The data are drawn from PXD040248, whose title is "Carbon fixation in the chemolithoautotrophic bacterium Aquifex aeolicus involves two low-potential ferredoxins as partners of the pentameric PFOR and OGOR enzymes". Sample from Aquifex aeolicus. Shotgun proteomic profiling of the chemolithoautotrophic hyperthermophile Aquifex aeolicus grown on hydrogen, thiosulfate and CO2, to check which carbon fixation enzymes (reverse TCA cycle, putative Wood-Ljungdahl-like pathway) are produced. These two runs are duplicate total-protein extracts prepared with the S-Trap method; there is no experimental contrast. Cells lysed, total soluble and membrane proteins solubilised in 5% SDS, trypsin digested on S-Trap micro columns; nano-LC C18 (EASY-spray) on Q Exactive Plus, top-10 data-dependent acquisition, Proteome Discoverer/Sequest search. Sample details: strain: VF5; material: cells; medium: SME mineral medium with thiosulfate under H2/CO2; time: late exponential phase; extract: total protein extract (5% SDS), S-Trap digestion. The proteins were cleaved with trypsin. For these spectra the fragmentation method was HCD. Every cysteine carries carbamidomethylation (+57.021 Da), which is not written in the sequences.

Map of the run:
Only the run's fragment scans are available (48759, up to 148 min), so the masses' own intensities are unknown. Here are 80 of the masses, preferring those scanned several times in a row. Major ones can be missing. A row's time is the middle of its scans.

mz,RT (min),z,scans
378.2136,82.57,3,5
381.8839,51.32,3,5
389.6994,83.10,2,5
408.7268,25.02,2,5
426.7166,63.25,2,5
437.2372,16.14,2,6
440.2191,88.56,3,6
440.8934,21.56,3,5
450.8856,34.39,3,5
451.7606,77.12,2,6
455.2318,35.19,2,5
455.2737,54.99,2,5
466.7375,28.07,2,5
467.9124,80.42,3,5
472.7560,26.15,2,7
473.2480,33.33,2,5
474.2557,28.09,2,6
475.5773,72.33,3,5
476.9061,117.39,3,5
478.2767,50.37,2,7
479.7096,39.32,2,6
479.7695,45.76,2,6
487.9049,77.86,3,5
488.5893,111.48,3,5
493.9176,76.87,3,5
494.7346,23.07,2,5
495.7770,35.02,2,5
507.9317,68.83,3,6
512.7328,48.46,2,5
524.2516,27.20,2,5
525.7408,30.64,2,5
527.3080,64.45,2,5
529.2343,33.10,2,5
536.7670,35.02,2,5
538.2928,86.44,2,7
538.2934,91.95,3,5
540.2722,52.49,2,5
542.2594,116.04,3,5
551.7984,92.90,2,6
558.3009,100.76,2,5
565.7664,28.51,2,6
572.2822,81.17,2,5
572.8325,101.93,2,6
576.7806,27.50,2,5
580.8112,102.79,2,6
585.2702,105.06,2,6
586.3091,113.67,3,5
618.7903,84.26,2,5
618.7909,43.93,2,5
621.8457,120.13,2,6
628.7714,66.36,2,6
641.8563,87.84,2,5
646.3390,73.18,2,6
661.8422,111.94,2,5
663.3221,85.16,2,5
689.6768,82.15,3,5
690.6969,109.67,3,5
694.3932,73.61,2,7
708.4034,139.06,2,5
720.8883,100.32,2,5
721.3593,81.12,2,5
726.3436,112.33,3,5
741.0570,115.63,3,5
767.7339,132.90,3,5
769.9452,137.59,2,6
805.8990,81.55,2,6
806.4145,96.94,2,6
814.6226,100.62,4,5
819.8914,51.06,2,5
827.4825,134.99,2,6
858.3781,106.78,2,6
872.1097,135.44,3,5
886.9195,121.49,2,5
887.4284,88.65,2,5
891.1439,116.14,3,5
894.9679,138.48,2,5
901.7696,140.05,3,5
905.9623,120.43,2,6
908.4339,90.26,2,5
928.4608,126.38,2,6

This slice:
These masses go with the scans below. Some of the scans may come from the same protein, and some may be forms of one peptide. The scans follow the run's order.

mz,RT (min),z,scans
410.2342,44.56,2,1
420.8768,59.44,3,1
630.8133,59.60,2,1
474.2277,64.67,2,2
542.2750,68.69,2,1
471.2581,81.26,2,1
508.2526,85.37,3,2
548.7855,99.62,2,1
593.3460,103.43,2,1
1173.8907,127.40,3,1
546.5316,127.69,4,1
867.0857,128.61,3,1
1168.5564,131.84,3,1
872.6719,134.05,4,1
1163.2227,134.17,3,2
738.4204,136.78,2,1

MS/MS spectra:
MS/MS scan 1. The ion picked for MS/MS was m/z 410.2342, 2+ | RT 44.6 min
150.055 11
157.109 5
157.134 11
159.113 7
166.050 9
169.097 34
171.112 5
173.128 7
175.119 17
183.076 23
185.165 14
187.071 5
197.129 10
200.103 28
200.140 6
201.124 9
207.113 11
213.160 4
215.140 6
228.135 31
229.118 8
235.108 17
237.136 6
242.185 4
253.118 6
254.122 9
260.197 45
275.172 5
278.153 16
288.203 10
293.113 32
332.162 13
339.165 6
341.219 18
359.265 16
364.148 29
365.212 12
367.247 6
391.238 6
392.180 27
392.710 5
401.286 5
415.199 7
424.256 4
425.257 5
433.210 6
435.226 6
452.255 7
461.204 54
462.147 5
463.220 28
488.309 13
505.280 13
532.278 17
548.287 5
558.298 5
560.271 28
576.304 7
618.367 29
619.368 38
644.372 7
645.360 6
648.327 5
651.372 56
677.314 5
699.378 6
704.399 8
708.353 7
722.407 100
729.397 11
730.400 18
Candidate: PAYEVIK, confident, 98%
Source protein: 1-deoxy-D-xylulose 5-phosphate reductoisomerase (dxr, O66722)
Explained peaks:
m/z 722.41: y6
m/z 651.37: y5
m/z 461.20: b4
m/z 260.20: y2
m/z 169.10: b2
m/z 364.15: int(AYE)
m/z 463.22: int(AYEV)
m/z 560.27: b5
m/z 392.18: int(YEV)
m/z 532.28: a5
m/z 359.27: y3
m/z 332.16: b3
m/z 488.31: y4
m/z 704.40: y6-18
m/z 433.21: a4
m/z 242.19: y2-18

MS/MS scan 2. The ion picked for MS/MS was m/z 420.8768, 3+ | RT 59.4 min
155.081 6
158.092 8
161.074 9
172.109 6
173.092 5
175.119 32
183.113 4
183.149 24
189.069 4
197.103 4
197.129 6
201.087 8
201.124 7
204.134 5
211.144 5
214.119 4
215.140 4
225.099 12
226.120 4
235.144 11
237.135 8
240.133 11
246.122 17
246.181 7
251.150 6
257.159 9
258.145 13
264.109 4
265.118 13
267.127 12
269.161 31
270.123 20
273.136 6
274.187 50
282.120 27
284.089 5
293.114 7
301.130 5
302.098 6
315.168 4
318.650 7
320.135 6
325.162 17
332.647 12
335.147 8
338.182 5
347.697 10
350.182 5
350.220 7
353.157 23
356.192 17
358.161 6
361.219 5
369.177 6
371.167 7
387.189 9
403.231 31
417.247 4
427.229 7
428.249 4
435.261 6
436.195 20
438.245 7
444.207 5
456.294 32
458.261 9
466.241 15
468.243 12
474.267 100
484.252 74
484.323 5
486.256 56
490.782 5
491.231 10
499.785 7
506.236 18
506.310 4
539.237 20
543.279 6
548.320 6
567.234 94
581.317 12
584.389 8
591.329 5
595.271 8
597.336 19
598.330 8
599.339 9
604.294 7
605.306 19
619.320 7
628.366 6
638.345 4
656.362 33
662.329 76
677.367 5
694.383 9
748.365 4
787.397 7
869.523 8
Candidate: SGHPGMPLGASHI, confident, 99%
Source protein: Transketolase (tkt, O67642)
Explained peaks:
m/z 567.23: b6
m/z 484.25: y5
m/z 269.16: y2
m/z 282.12: b3
m/z 353.16: int(GASH)
m/z 436.20: b5
m/z 539.24: a6
m/z 597.34: y6
m/z 356.19: y3
m/z 466.24: y5-18
m/z 332.65: b7^2
m/z 347.70: y7^2
m/z 694.38: y7
m/z 427.23: y4
m/z 251.15: y2-18
m/z 338.18: y3-18
m/z 264.11: b3-18
m/z 214.12: y4^2

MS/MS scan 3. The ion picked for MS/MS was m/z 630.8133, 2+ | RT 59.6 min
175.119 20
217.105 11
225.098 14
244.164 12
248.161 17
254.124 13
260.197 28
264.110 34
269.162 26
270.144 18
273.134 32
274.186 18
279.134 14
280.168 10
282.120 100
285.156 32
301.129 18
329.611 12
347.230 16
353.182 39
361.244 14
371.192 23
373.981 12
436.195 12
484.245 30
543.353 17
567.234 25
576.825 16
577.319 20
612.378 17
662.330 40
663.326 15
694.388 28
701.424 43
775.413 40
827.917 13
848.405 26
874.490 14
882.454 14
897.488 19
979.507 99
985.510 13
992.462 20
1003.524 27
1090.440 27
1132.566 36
Same neutral mass as scan 2, at another charge and at about the same time. Shared peaks include that scan's b3, b5, b6, y2, y5 and y7.
Candidate: SGHPGMPLGASHI, confident, 99%
Source protein: Transketolase (tkt, O67642)
Explained peaks:
m/z 282.12: b3
m/z 979.51: y10
m/z 264.11: b3-18
m/z 484.25: y5
m/z 694.39: y7
m/z 269.16: y2
m/z 567.23: b6
m/z 992.46: b11
m/z 882.45: y9
m/z 254.12: a3
m/z 436.20: b5

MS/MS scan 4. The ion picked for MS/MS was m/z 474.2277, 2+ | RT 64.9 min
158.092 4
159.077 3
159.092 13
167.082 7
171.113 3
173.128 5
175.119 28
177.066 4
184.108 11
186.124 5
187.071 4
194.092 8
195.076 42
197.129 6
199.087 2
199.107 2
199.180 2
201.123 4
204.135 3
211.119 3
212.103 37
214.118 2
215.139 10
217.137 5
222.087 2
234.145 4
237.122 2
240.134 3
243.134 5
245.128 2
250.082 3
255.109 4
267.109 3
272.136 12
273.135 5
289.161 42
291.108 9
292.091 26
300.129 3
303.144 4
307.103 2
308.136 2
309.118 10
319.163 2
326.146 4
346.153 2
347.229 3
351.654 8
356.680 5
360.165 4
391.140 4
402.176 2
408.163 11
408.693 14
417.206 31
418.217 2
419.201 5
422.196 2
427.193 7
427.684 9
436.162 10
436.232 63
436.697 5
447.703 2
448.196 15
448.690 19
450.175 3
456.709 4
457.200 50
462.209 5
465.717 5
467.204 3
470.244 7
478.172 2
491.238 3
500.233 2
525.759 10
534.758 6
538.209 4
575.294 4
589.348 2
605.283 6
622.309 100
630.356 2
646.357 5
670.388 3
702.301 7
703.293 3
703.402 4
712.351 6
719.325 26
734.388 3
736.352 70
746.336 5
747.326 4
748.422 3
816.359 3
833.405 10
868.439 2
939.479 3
Candidate: NPNWFNR, confident, 99%
Source protein: Transketolase (tkt, O67642)
Explained peaks:
m/z 622.31: y4
m/z 736.35: y5
m/z 436.23: y3
m/z 289.16: y2
m/z 195.08: b2-17
m/z 212.10: b2
m/z 417.21: y6^2
m/z 175.12: y1
m/z 719.33: y5-17
m/z 448.20: int(NWF)
m/z 408.69: y6-17^2
m/z 159.09: W immonium
m/z 272.14: y2-17
m/z 184.11: a2
m/z 309.12: b3-17
m/z 833.41: y6
m/z 194.09: b2-18
m/z 605.28: y4-17
m/z 465.72: precursor-17^2
m/z 419.20: y3-17
m/z 326.15: b3
m/z 158.09: y1-17
m/z 360.17: y5-17^2
m/z 303.14: y4-17^2
m/z 308.14: b3-18
m/z 418.22: y3-18

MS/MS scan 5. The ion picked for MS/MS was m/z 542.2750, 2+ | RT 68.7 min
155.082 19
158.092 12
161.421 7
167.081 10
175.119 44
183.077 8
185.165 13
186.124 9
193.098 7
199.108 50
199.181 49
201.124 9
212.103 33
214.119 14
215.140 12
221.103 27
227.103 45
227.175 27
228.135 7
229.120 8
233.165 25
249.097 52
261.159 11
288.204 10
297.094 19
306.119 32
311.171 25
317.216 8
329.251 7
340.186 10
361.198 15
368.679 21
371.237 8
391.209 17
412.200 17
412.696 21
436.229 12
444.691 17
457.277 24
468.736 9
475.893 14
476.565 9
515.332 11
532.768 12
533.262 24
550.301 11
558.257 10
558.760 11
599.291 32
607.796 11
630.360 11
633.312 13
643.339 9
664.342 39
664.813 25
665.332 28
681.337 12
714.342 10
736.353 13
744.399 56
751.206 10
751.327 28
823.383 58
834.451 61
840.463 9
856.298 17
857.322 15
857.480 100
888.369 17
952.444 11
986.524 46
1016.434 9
Candidate: FLSHYFNR, fairly confident, 85%
Source protein: Transketolase (tkt, O67642)
Explained peaks:
m/z 823.38: y6
m/z 175.12: y1
m/z 599.29: y4
m/z 233.17: a2
m/z 533.26: precursor-18^2
m/z 368.68: y5^2
m/z 736.35: y5
m/z 436.23: y3
m/z 158.09: y1-17
m/z 261.16: b2
m/z 468.74: y7^2

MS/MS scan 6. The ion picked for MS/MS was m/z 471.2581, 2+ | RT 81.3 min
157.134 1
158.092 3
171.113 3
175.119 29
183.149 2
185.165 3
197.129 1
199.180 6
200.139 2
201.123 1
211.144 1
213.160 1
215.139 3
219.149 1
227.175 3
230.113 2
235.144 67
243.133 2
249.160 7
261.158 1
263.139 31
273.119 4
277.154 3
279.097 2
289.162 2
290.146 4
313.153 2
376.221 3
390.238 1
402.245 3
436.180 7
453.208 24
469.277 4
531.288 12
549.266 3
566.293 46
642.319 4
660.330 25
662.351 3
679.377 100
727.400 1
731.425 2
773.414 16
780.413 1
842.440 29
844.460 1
Candidate: VYLLYDR, confident, 99%
Source protein: Transketolase (tkt, O67642)
Explained peaks:
m/z 679.38: y5
m/z 235.14: a2
m/z 566.29: y4
m/z 263.14: b2
m/z 842.44: y6
m/z 175.12: y1
m/z 453.21: y3
m/z 436.18: y3-17
m/z 249.16: int(YL-28)
m/z 199.18: int(LL-28)
m/z 290.15: y2
m/z 273.12: y2-17
m/z 549.27: y4-17
m/z 277.15: int(YL)
m/z 376.22: b3
m/z 662.35: y5-17
m/z 227.18: int(LL)
m/z 158.09: y1-17
m/z 279.10: int(YD)
m/z 390.24: int(YLL)

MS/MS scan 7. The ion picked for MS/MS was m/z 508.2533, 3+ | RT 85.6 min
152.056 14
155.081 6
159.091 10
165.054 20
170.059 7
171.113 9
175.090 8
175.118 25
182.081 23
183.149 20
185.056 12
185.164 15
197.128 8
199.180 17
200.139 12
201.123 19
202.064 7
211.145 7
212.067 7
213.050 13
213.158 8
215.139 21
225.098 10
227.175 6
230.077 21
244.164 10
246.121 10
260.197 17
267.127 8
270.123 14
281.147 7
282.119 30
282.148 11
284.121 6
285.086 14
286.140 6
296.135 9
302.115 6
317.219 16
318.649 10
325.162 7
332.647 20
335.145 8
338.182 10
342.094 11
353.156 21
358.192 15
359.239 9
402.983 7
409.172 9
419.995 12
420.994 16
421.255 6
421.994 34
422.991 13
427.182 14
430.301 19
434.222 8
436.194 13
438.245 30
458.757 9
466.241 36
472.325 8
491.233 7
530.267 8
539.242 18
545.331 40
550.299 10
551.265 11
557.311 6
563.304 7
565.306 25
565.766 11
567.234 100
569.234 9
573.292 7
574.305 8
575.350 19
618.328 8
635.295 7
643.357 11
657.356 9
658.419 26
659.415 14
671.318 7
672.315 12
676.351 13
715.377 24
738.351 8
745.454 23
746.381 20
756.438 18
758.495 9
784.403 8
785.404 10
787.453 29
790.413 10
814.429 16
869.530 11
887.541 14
Compared with scan 3, the neutral mass is about 262.13 Da heavier. Shared peaks include scan 3's b3, b5 and b6. Shifted by that mass: that scan's y5 to 746.38 (y7 here).
Candidate: SGHPGMPLGASHIVY, confident, 99%
Source protein: Transketolase (tkt, O67642)
Explained peaks:
m/z 567.23: b6
m/z 282.12: b3
m/z 182.08: y1
m/z 332.65: b7^2
m/z 746.38: y7
m/z 539.24: a6
m/z 436.19: b5
m/z 618.33: y5
m/z 281.15: y2
m/z 284.12: b6^2

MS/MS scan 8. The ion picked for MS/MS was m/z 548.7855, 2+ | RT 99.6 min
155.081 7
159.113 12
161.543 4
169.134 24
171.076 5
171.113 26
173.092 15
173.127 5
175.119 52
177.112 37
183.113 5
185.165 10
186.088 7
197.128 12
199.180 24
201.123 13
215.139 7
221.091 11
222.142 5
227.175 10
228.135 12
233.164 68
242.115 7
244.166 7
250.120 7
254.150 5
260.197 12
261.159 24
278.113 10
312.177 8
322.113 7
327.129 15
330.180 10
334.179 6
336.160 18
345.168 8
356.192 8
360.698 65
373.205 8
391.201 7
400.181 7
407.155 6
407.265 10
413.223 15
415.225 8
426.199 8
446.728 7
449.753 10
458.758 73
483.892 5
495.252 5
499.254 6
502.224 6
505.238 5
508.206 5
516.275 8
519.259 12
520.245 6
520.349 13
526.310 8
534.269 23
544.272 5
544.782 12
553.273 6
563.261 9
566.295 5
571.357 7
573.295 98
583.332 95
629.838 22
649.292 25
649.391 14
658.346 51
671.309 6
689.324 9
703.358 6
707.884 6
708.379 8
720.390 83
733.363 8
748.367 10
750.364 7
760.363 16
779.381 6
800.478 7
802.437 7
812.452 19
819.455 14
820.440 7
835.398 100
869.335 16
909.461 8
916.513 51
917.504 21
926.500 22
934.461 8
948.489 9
Candidate: FLSVDMVER via the M+1 peak, fairly confident, 90%
Source protein: Transketolase (tkt, O67642)
Explained peaks:
m/z 835.40: y7
m/z 233.16: a2
m/z 175.12: y1
m/z 649.29: y5
m/z 261.16: b2
m/z 534.27: y4
m/z 330.18: b3-18
m/z 748.37: y6
m/z 948.49: y8
m/z 544.27: b5-18

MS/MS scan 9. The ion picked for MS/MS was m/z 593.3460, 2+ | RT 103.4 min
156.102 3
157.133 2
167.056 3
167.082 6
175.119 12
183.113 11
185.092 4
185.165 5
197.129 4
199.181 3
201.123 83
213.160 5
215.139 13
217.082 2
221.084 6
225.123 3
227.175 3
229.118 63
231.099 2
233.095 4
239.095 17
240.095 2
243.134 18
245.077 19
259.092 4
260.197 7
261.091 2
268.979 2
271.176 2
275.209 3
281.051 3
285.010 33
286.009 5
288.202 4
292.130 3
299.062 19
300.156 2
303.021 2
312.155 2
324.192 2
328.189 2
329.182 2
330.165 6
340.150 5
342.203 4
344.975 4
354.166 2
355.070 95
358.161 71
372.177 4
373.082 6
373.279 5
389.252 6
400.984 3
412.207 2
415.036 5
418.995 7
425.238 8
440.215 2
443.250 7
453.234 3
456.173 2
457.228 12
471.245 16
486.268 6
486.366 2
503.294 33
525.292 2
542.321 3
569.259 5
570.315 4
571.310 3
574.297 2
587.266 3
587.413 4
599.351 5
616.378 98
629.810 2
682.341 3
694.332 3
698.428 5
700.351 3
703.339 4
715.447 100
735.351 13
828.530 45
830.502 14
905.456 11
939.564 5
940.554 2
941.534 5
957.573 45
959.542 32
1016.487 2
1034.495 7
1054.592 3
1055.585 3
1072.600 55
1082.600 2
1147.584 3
Candidate: IDELVINTIR, confident, 99%
Source protein: Transketolase (tkt, O67642)
Explained peaks:
m/z 715.45: y6
m/z 616.38: y5
m/z 201.12: a2
m/z 358.16: b3
m/z 229.12: b2
m/z 1072.60: y9
m/z 957.57: y8
m/z 828.53: y7
m/z 503.29: y4
m/z 245.08: int(DE)
m/z 243.13: int(EL)
m/z 471.25: b4
m/z 215.14: int(TI)
m/z 457.23: int(DELV)
m/z 175.12: y1
m/z 443.25: a4
m/z 389.25: y3
m/z 486.27: y4-17
m/z 330.17: a3
m/z 599.35: y5-17
m/z 340.15: b3-18
m/z 939.56: y8-18
m/z 185.17: int(LV-28)
m/z 213.16: int(LV)
m/z 570.32: b5
m/z 288.20: y2
m/z 342.20: int(ELV)
m/z 197.13: int(TI-18)
m/z 453.23: b4-18
m/z 1054.59: y9-18
m/z 542.32: a5
m/z 225.12: int(EL-18)
m/z 329.18: int(INT)
m/z 271.18: y2-17
m/z 324.19: int(ELV-18)
m/z 217.08: int(DE-28)
m/z 940.55: y8-17

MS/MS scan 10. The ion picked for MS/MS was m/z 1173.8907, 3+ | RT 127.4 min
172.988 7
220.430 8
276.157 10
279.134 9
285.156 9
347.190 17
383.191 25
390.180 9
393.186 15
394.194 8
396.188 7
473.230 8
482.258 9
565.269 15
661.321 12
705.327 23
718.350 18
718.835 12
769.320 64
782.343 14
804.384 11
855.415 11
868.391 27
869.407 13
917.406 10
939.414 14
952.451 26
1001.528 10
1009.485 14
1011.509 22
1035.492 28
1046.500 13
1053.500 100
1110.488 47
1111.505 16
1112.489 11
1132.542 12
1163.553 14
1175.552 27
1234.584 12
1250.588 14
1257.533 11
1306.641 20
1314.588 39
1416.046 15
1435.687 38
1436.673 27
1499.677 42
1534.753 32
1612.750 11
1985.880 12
Candidate: TPGHPEYGLTPGVEVTTGNLGQGFGNAVGM(ox)AM(ox)AEK, confident, 99%
Source protein: Transketolase (tkt, O67642)
Explained peaks:
m/z 1053.50: b10
m/z 769.32: y7
m/z 1110.49: y11
m/z 1499.68: y15
m/z 1314.59: y13
m/z 1435.69: b14
m/z 1534.75: b15
m/z 1035.49: b10-18
m/z 868.39: y8
m/z 952.45: b9
m/z 383.19: int(PGVE)
m/z 705.33: y7-64
m/z 1306.64: b13
m/z 718.35: b14^2
m/z 347.19: y3
m/z 393.19: b4
m/z 565.27: y5
m/z 1250.59: y13-64
m/z 939.41: y9
m/z 782.34: b7
m/z 1046.50: y11-64
m/z 1132.54: b11-18
m/z 1985.88: y20
m/z 661.32: int(PEYGLT)
m/z 1612.75: y16
m/z 276.16: y2
m/z 482.26: int(PGVEV)
m/z 285.16: int(GNL)
m/z 390.18: int(GQGF)

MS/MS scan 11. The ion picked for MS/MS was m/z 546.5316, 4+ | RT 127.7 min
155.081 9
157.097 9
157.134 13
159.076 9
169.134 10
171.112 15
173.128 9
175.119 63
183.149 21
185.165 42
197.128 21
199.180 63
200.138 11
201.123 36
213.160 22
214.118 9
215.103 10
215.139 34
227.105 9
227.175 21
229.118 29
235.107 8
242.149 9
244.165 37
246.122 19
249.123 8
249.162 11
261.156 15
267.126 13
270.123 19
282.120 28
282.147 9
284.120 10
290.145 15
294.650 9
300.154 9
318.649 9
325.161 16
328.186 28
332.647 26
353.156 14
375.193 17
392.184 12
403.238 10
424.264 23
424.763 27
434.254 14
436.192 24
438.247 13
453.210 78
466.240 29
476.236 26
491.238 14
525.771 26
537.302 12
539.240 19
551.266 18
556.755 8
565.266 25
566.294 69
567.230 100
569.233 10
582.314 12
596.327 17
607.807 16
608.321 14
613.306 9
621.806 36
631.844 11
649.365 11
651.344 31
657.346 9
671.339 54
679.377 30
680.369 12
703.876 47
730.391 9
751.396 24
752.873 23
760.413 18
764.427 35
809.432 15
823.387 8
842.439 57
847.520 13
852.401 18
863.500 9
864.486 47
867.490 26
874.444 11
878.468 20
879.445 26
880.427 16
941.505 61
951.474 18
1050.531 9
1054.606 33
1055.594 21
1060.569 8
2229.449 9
Relative to scan 7, this peptide measures about 660.36 Da heavier. The peaks in common include that scan's b3, b5, b6, b6^2 and b7^2. Shifted by that mass: scan 7's y1 to 842.44 (y6 here), y2 to 941.51 (y7 here).
Candidate: SGHPGMPLGASHIVYLLYDR, confident, 99%
Source protein: Transketolase (tkt, O67642)
Explained peaks:
m/z 567.23: b6
m/z 453.21: y3
m/z 566.29: y4
m/z 175.12: y1
m/z 941.51: y7
m/z 842.44: y6
m/z 671.34: b14^2
m/z 703.88: y12^2
m/z 621.81: b13^2
m/z 1054.61: y8
m/z 679.38: y5
m/z 282.12: b3
m/z 332.65: b7^2
m/z 565.27: b12^2
m/z 436.19: b5
m/z 752.87: b15^2
m/z 539.24: a6
m/z 760.41: y13^2
m/z 596.33: y9^2
m/z 290.15: y2
m/z 353.16: int(GASH)
m/z 392.18: int(LYD)
m/z 284.12: b6^2
m/z 242.15: int(LGA)
m/z 227.11: y3^2

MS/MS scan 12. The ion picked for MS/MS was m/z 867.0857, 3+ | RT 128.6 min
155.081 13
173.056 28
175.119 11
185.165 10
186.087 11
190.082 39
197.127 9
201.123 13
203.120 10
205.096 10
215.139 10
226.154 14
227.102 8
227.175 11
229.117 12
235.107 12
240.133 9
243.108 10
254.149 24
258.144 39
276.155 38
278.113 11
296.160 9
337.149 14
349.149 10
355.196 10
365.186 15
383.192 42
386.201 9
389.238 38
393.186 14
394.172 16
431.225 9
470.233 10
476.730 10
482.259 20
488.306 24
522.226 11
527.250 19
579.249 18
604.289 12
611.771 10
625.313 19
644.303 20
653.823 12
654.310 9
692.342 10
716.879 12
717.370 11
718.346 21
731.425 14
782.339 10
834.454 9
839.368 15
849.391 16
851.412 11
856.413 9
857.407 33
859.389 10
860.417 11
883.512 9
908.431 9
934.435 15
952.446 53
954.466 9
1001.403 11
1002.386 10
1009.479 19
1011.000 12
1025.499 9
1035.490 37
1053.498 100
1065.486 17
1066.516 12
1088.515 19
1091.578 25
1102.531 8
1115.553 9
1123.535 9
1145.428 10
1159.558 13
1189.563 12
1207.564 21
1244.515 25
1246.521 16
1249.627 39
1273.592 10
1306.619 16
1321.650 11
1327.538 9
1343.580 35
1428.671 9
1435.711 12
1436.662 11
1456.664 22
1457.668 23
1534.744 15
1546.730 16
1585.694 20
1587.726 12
Compared with scan 10, this peptide measures about 920.41 Da lighter. Recurring here: scan 10's b4, b7, b9, b10, b13, b14, b14^2 and b15. Shifted by that mass: that scan's y13 to 394.17 (y4 here), y15 to 579.25 (y6 here), y16 to 692.34 (y7 here), y20 to 1065.49 (y11 here).
Candidate: TPGHPEYGLTPGVEVTTGNLGQGFGN, confident, 99%
Source protein: Transketolase (tkt, O67642)
Explained peaks:
m/z 1053.50: b10
m/z 952.45: b9
m/z 383.19: int(PGVE)
m/z 190.08: y2
m/z 1035.49: b10-18
m/z 173.06: y2-17
m/z 254.15: int(PGV)
m/z 718.35: b14^2
m/z 1207.56: b12
m/z 482.26: int(PGVEV)
m/z 527.25: b10^2
m/z 579.25: y6
m/z 1065.49: y11
m/z 394.17: y4
m/z 1306.62: b13
m/z 1546.73: y16
m/z 839.37: b8
m/z 934.44: b9-18
m/z 1534.74: b15
m/z 337.15: y3
m/z 393.19: b4
m/z 1011.00: b20^2
m/z 604.29: b12^2
m/z 653.82: b13^2
m/z 1435.71: b14
m/z 1189.56: b12-18
m/z 522.23: y5
m/z 692.34: y7
m/z 355.20: int(TPGV)
m/z 243.11: int(GQG)
m/z 782.34: b7
m/z 476.73: b9^2
m/z 1123.54: b23-17^2
m/z 1025.50: a10
m/z 954.47: b19^2
m/z 386.20: int(TGNL)

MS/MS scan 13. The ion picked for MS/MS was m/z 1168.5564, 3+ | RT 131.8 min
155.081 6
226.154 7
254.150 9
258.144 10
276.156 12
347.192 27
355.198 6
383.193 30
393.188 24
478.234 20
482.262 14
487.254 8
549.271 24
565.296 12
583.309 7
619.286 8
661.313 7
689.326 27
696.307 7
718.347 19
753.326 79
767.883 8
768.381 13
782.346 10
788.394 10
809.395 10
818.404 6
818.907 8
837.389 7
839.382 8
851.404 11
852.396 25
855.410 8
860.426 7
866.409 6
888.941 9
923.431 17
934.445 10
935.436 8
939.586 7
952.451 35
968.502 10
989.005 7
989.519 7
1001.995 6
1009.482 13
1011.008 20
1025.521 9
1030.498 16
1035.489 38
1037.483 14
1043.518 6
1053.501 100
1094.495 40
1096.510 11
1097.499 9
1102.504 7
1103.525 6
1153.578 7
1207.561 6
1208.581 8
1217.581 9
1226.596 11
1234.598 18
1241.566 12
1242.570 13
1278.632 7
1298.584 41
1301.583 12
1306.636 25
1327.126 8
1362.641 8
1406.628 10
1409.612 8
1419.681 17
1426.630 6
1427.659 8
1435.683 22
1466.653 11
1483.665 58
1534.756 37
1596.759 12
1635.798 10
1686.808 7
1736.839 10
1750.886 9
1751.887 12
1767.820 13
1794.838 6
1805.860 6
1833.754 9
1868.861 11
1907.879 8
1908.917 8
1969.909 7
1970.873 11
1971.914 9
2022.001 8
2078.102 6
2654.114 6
Relative to scan 10, this peptide measures about 16.00 Da lighter. Recurring here: scan 10's b9, b10, b13, b14, b14^2, b15, y2 and y3. Shifted by that mass: scan 10's y5 to 549.27, y7 to 753.33, y8 to 852.40, y9 to 923.43, y11 to 1094.50.
Candidate: TPGHPEYGLTPGVEVTTGNLGQGFGNAVGM(ox)AMAEK, confident, 99%
Source protein: Transketolase (tkt, O67642)
Explained peaks:
m/z 1053.50: b10
m/z 753.33: y7
m/z 1483.67: y15
m/z 1298.58: y13
m/z 1094.50: y11
m/z 1035.49: b10-18
m/z 1534.76: b15
m/z 952.45: b9
m/z 383.19: int(PGVE)
m/z 689.33: y7-64
m/z 347.19: y3
m/z 852.40: y8
m/z 1306.64: b13
m/z 393.19: b4
m/z 549.27: y5
m/z 1435.68: b14
m/z 1011.01: b20^2
m/z 478.23: y4
m/z 718.35: b14^2
m/z 923.43: y9
m/z 1030.50: b21-18^2
m/z 482.26: int(PGVEV)
m/z 1037.48: y10
m/z 1242.57: y12 iso1
m/z 768.38: b15^2 iso1
m/z 1767.82: y18
m/z 1596.76: y16
m/z 276.16: y2
m/z 1241.57: y12
m/z 1466.65: y15-17
m/z 1868.86: y19
m/z 1736.84: b17
m/z 1635.80: b16
m/z 934.45: b9-18
m/z 258.14: y2-18
m/z 788.39: y8-64
m/z 809.40: b16-18^2
m/z 782.35: b7
m/z 1217.58: y25-17^2
m/z 254.15: int(PGV)
m/z 1409.61: y14-17
m/z 767.88: b15^2
m/z 619.29: b6
m/z 1362.64: y14-64
m/z 818.91: b16^2 iso1
m/z 1969.91: y20
m/z 583.31: int(PGVEVT)
m/z 696.31: y6
m/z 1426.63: y14
m/z 1002.00: b20-18^2
m/z 355.20: int(TPGV)
m/z 155.08: int(PG)
m/z 1207.56: b12
m/z 818.40: b16^2

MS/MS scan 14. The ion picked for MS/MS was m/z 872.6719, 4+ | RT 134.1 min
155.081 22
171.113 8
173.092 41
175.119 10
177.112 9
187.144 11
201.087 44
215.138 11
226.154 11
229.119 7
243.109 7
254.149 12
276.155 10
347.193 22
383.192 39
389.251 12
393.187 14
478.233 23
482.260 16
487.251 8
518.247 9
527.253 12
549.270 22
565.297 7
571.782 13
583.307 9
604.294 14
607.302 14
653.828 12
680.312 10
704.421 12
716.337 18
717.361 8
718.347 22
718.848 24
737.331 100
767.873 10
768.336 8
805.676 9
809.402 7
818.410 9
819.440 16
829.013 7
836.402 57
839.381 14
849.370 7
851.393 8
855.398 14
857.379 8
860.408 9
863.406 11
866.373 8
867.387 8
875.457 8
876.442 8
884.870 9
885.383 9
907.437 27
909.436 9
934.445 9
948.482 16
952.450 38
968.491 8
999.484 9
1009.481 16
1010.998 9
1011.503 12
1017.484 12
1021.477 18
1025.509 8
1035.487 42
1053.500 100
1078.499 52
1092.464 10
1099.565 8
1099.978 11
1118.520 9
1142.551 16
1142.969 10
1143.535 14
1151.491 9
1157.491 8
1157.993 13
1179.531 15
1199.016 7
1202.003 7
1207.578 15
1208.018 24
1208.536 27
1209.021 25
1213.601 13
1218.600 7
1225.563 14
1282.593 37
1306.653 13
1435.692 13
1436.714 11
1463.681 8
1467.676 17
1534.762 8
Compared with scan 13, the neutral mass is about 15.99 Da lighter. The peaks in common include that scan's b15, b15^2, b16^2, b20^2, y2, y3, y4 and y5. Shifted by that mass: that scan's y6 to 680.31, y7 to 737.33, y8 to 836.40, y9 to 907.44, y10 to 1021.48.
Candidate: TPGHPEYGLTPGVEVTTGNLGQGFGNAVGMAMAEK, confident, 99%
Source protein: Transketolase (tkt, O67642)
Explained peaks:
m/z 1053.50: b10
m/z 737.33: y7
m/z 836.40: y8
m/z 1078.50: y11
m/z 201.09: int(AE)
m/z 1035.49: b10-18
m/z 173.09: int(AE-28)
m/z 383.19: int(PGVE)
m/z 952.45: b9
m/z 1282.59: y13
m/z 1208.54: y12-17
m/z 907.44: y9
m/z 718.85: b14^2 iso1
m/z 478.23: y4
m/z 718.35: b14^2
m/z 549.27: y5
m/z 155.08: int(PG)
m/z 347.19: y3
m/z 1021.48: y10
m/z 1467.68: y15
m/z 482.26: int(PGVEV)
m/z 1207.58: b12
m/z 604.29: b12^2
m/z 393.19: b4
m/z 839.38: b8
m/z 1225.56: y12
m/z 1306.65: b13
m/z 1435.69: b14
m/z 653.83: b13^2
m/z 254.15: int(PGV)
m/z 527.25: b10^2
m/z 1011.50: b20^2 iso1
m/z 187.14: int(LT-28)
m/z 215.14: int(LT)
m/z 680.31: y6
m/z 276.16: y2
m/z 767.87: b15^2
m/z 583.31: int(PGVEVT)
m/z 518.25: b10-18^2
m/z 934.45: b9-18
m/z 1011.00: b20^2
m/z 818.41: b16^2
m/z 1534.76: b15
m/z 1025.51: a10
m/z 171.11: a2
m/z 809.40: b16-18^2
m/z 229.12: int(VE)
m/z 243.11: int(GQG)

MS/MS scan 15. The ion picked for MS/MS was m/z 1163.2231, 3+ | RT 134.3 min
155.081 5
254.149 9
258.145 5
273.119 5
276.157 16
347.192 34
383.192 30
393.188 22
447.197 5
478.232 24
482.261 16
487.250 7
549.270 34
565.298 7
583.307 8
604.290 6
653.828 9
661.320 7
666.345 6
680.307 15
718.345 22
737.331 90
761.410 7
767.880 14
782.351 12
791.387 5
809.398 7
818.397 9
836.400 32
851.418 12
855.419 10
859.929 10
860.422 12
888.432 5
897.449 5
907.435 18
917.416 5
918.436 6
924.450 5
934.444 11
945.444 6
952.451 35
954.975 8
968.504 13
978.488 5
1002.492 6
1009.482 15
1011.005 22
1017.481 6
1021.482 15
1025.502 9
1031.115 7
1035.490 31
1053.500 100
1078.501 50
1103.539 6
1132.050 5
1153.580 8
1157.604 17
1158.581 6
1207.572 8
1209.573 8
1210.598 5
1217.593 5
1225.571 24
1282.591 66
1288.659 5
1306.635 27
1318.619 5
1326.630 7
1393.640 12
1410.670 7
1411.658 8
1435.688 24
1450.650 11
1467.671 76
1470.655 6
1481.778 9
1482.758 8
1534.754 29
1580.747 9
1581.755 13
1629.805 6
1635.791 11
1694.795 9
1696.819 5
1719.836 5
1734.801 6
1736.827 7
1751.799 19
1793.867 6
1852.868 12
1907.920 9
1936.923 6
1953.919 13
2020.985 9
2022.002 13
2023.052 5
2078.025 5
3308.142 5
Same neutral mass as scan 14, in a different charge state and at about the same time. Recurring here: that scan's y7, y8, y9, y10, y11, y12, y13 and y15.
Candidate: TPGHPEYGLTPGVEVTTGNLGQGFGNAVGMAMAEK, confident, 99%
Source protein: Transketolase (tkt, O67642)
Explained peaks:
m/z 1053.50: b10
m/z 737.33: y7
m/z 1467.67: y15
m/z 1282.59: y13
m/z 1078.50: y11
m/z 952.45: b9
m/z 347.19: y3
m/z 549.27: y5
m/z 836.40: y8
m/z 1035.49: b10-18
m/z 383.19: int(PGVE)
m/z 1534.75: b15
m/z 1306.64: b13
m/z 1435.69: b14
m/z 478.23: y4
m/z 1225.57: y12
m/z 393.19: b4
m/z 718.35: b14^2
m/z 1011.01: b20^2
m/z 1751.80: y18
m/z 907.44: y9
m/z 482.26: int(PGVEV)
m/z 276.16: y2
m/z 680.31: y6
m/z 1021.48: y10
m/z 767.88: b15^2
m/z 1953.92: y20
m/z 1581.76: y16 iso1
m/z 2022.00: b20 iso1
m/z 782.35: b7
m/z 1852.87: y19
m/z 1393.64: y14-17
m/z 1635.79: b16
m/z 934.44: b9-18
m/z 1450.65: y15-17
m/z 859.93: b17-18^2
m/z 1907.92: b19
m/z 653.83: b13^2
m/z 254.15: int(PGV)
m/z 1694.80: y17
m/z 2020.99: b20
m/z 1580.75: y16
m/z 818.40: b16^2
m/z 1025.50: a10
m/z 1207.57: b12
m/z 583.31: int(PGVEVT)
m/z 1209.57: y25-17^2
m/z 1326.63: b27^2
m/z 661.32: int(PEYGLT)
m/z 809.40: b16-18^2
m/z 1736.83: b17
m/z 1793.87: b18
m/z 945.44: b19-18^2
m/z 604.29: b12^2
m/z 1103.54: b22^2
m/z 1002.49: b20-17^2
m/z 918.44: y19-17^2
m/z 1734.80: y18-17
m/z 924.45: a9
m/z 258.15: y2-18
m/z 273.12: int(TGN)
m/z 2078.03: b21
m/z 155.08: int(PG)
m/z 897.45: b18^2
m/z 888.43: b18-18^2
m/z 1132.05: b23^2

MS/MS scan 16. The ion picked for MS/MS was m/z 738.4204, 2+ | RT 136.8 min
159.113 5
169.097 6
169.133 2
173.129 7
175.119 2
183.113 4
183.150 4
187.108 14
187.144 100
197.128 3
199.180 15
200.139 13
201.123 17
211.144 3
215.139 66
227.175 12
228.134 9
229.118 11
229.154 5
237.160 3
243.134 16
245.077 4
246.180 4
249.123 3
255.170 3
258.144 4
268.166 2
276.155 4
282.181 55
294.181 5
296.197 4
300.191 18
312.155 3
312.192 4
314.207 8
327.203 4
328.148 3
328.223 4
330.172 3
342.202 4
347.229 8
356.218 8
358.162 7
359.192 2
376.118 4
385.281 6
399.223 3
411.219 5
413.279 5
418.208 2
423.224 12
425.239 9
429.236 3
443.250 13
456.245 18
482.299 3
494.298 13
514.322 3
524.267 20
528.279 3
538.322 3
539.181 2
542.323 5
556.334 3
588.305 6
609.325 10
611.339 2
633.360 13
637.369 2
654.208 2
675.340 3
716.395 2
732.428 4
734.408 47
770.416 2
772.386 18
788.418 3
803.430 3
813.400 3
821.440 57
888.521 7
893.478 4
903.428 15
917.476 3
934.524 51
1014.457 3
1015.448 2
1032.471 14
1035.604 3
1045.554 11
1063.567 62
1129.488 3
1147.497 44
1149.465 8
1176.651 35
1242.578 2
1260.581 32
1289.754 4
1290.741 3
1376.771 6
Candidate: VSLLELSPITFEK, confident, 99%
Source protein: 1-deoxy-D-xylulose 5-phosphate reductoisomerase (dxr, O66722)
Explained peaks:
m/z 1063.57: y9
m/z 821.44: y7
m/z 282.18: b3-18
m/z 934.52: y8
m/z 734.41: y6
m/z 1176.65: y10
m/z 524.27: y4
m/z 300.19: b3
m/z 187.11: b2
m/z 423.22: y3
m/z 1045.55: y9-18
m/z 356.22: int(LLE)
m/z 314.21: int(SLL)
m/z 385.28: a4
m/z 1376.77: y12
m/z 169.10: b2-18
m/z 588.31: int(PITFE)
m/z 159.11: a2
m/z 413.28: b4
m/z 411.22: y7^2
m/z 294.18: int(PIT-18)
m/z 542.32: b5
m/z 276.16: y2
m/z 312.19: int(PIT)
m/z 258.14: y2-18
m/z 296.20: int(SLL-18)
m/z 1035.60: b10-18
m/z 399.22: int(SPIT)
m/z 803.43: y7-18
m/z 514.32: a5
m/z 716.40: y6-18
m/z 359.19: y6-17^2
Probable second peptide in the scan: TLIDEMYDFTVK (2+), giving b2 215.14, y2 246.18, b3 328.22, y3 347.23, b4 443.25, y4 494.30, y5 609.33, y6 772.39, y7 903.43, y8 1032.47, y9 1147.50, y10 1260.58

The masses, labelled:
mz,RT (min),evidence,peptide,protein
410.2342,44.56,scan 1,PAYEVIK,dxr
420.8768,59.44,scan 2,SGHPGMPLGASHI,tkt
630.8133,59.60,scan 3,SGHPGMPLGASHI,tkt
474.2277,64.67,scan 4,NPNWFNR,tkt
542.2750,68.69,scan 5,FLSHYFNR,tkt
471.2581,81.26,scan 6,VYLLYDR,tkt
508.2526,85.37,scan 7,SGHPGMPLGASHIVY,tkt
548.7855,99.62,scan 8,FLSVDMVER via the M+1 peak,tkt
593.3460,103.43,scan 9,IDELVINTIR,tkt
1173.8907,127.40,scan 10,TPGHPEYGLTPGVEVTTGNLGQGFGNAVGM(ox)AM(ox)AEK,tkt
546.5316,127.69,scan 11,SGHPGMPLGASHIVYLLYDR,tkt
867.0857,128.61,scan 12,TPGHPEYGLTPGVEVTTGNLGQGFGN,tkt
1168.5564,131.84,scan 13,TPGHPEYGLTPGVEVTTGNLGQGFGNAVGM(ox)AMAEK,tkt
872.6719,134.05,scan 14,TPGHPEYGLTPGVEVTTGNLGQGFGNAVGMAMAEK,tkt
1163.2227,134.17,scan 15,TPGHPEYGLTPGVEVTTGNLGQGFGNAVGMAMAEK,tkt
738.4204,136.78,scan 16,VSLLELSPITFEK,dxr

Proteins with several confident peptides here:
- Scans 1 and 16: 2 peptides of 1-deoxy-D-xylulose 5-phosphate reductoisomerase (dxr, O66722). These scans cover residues 102-108 and 276-288 of its 380 residues.
- Scans 2, 3, 4, 5, 6, 7, 8, 9, 10, 11, 12, 13, 14 and 15: 10 peptides of Transketolase (tkt, O67642). These scans cover residues 33-51, 54-73, 81-87 and 127-169 of its 689 residues.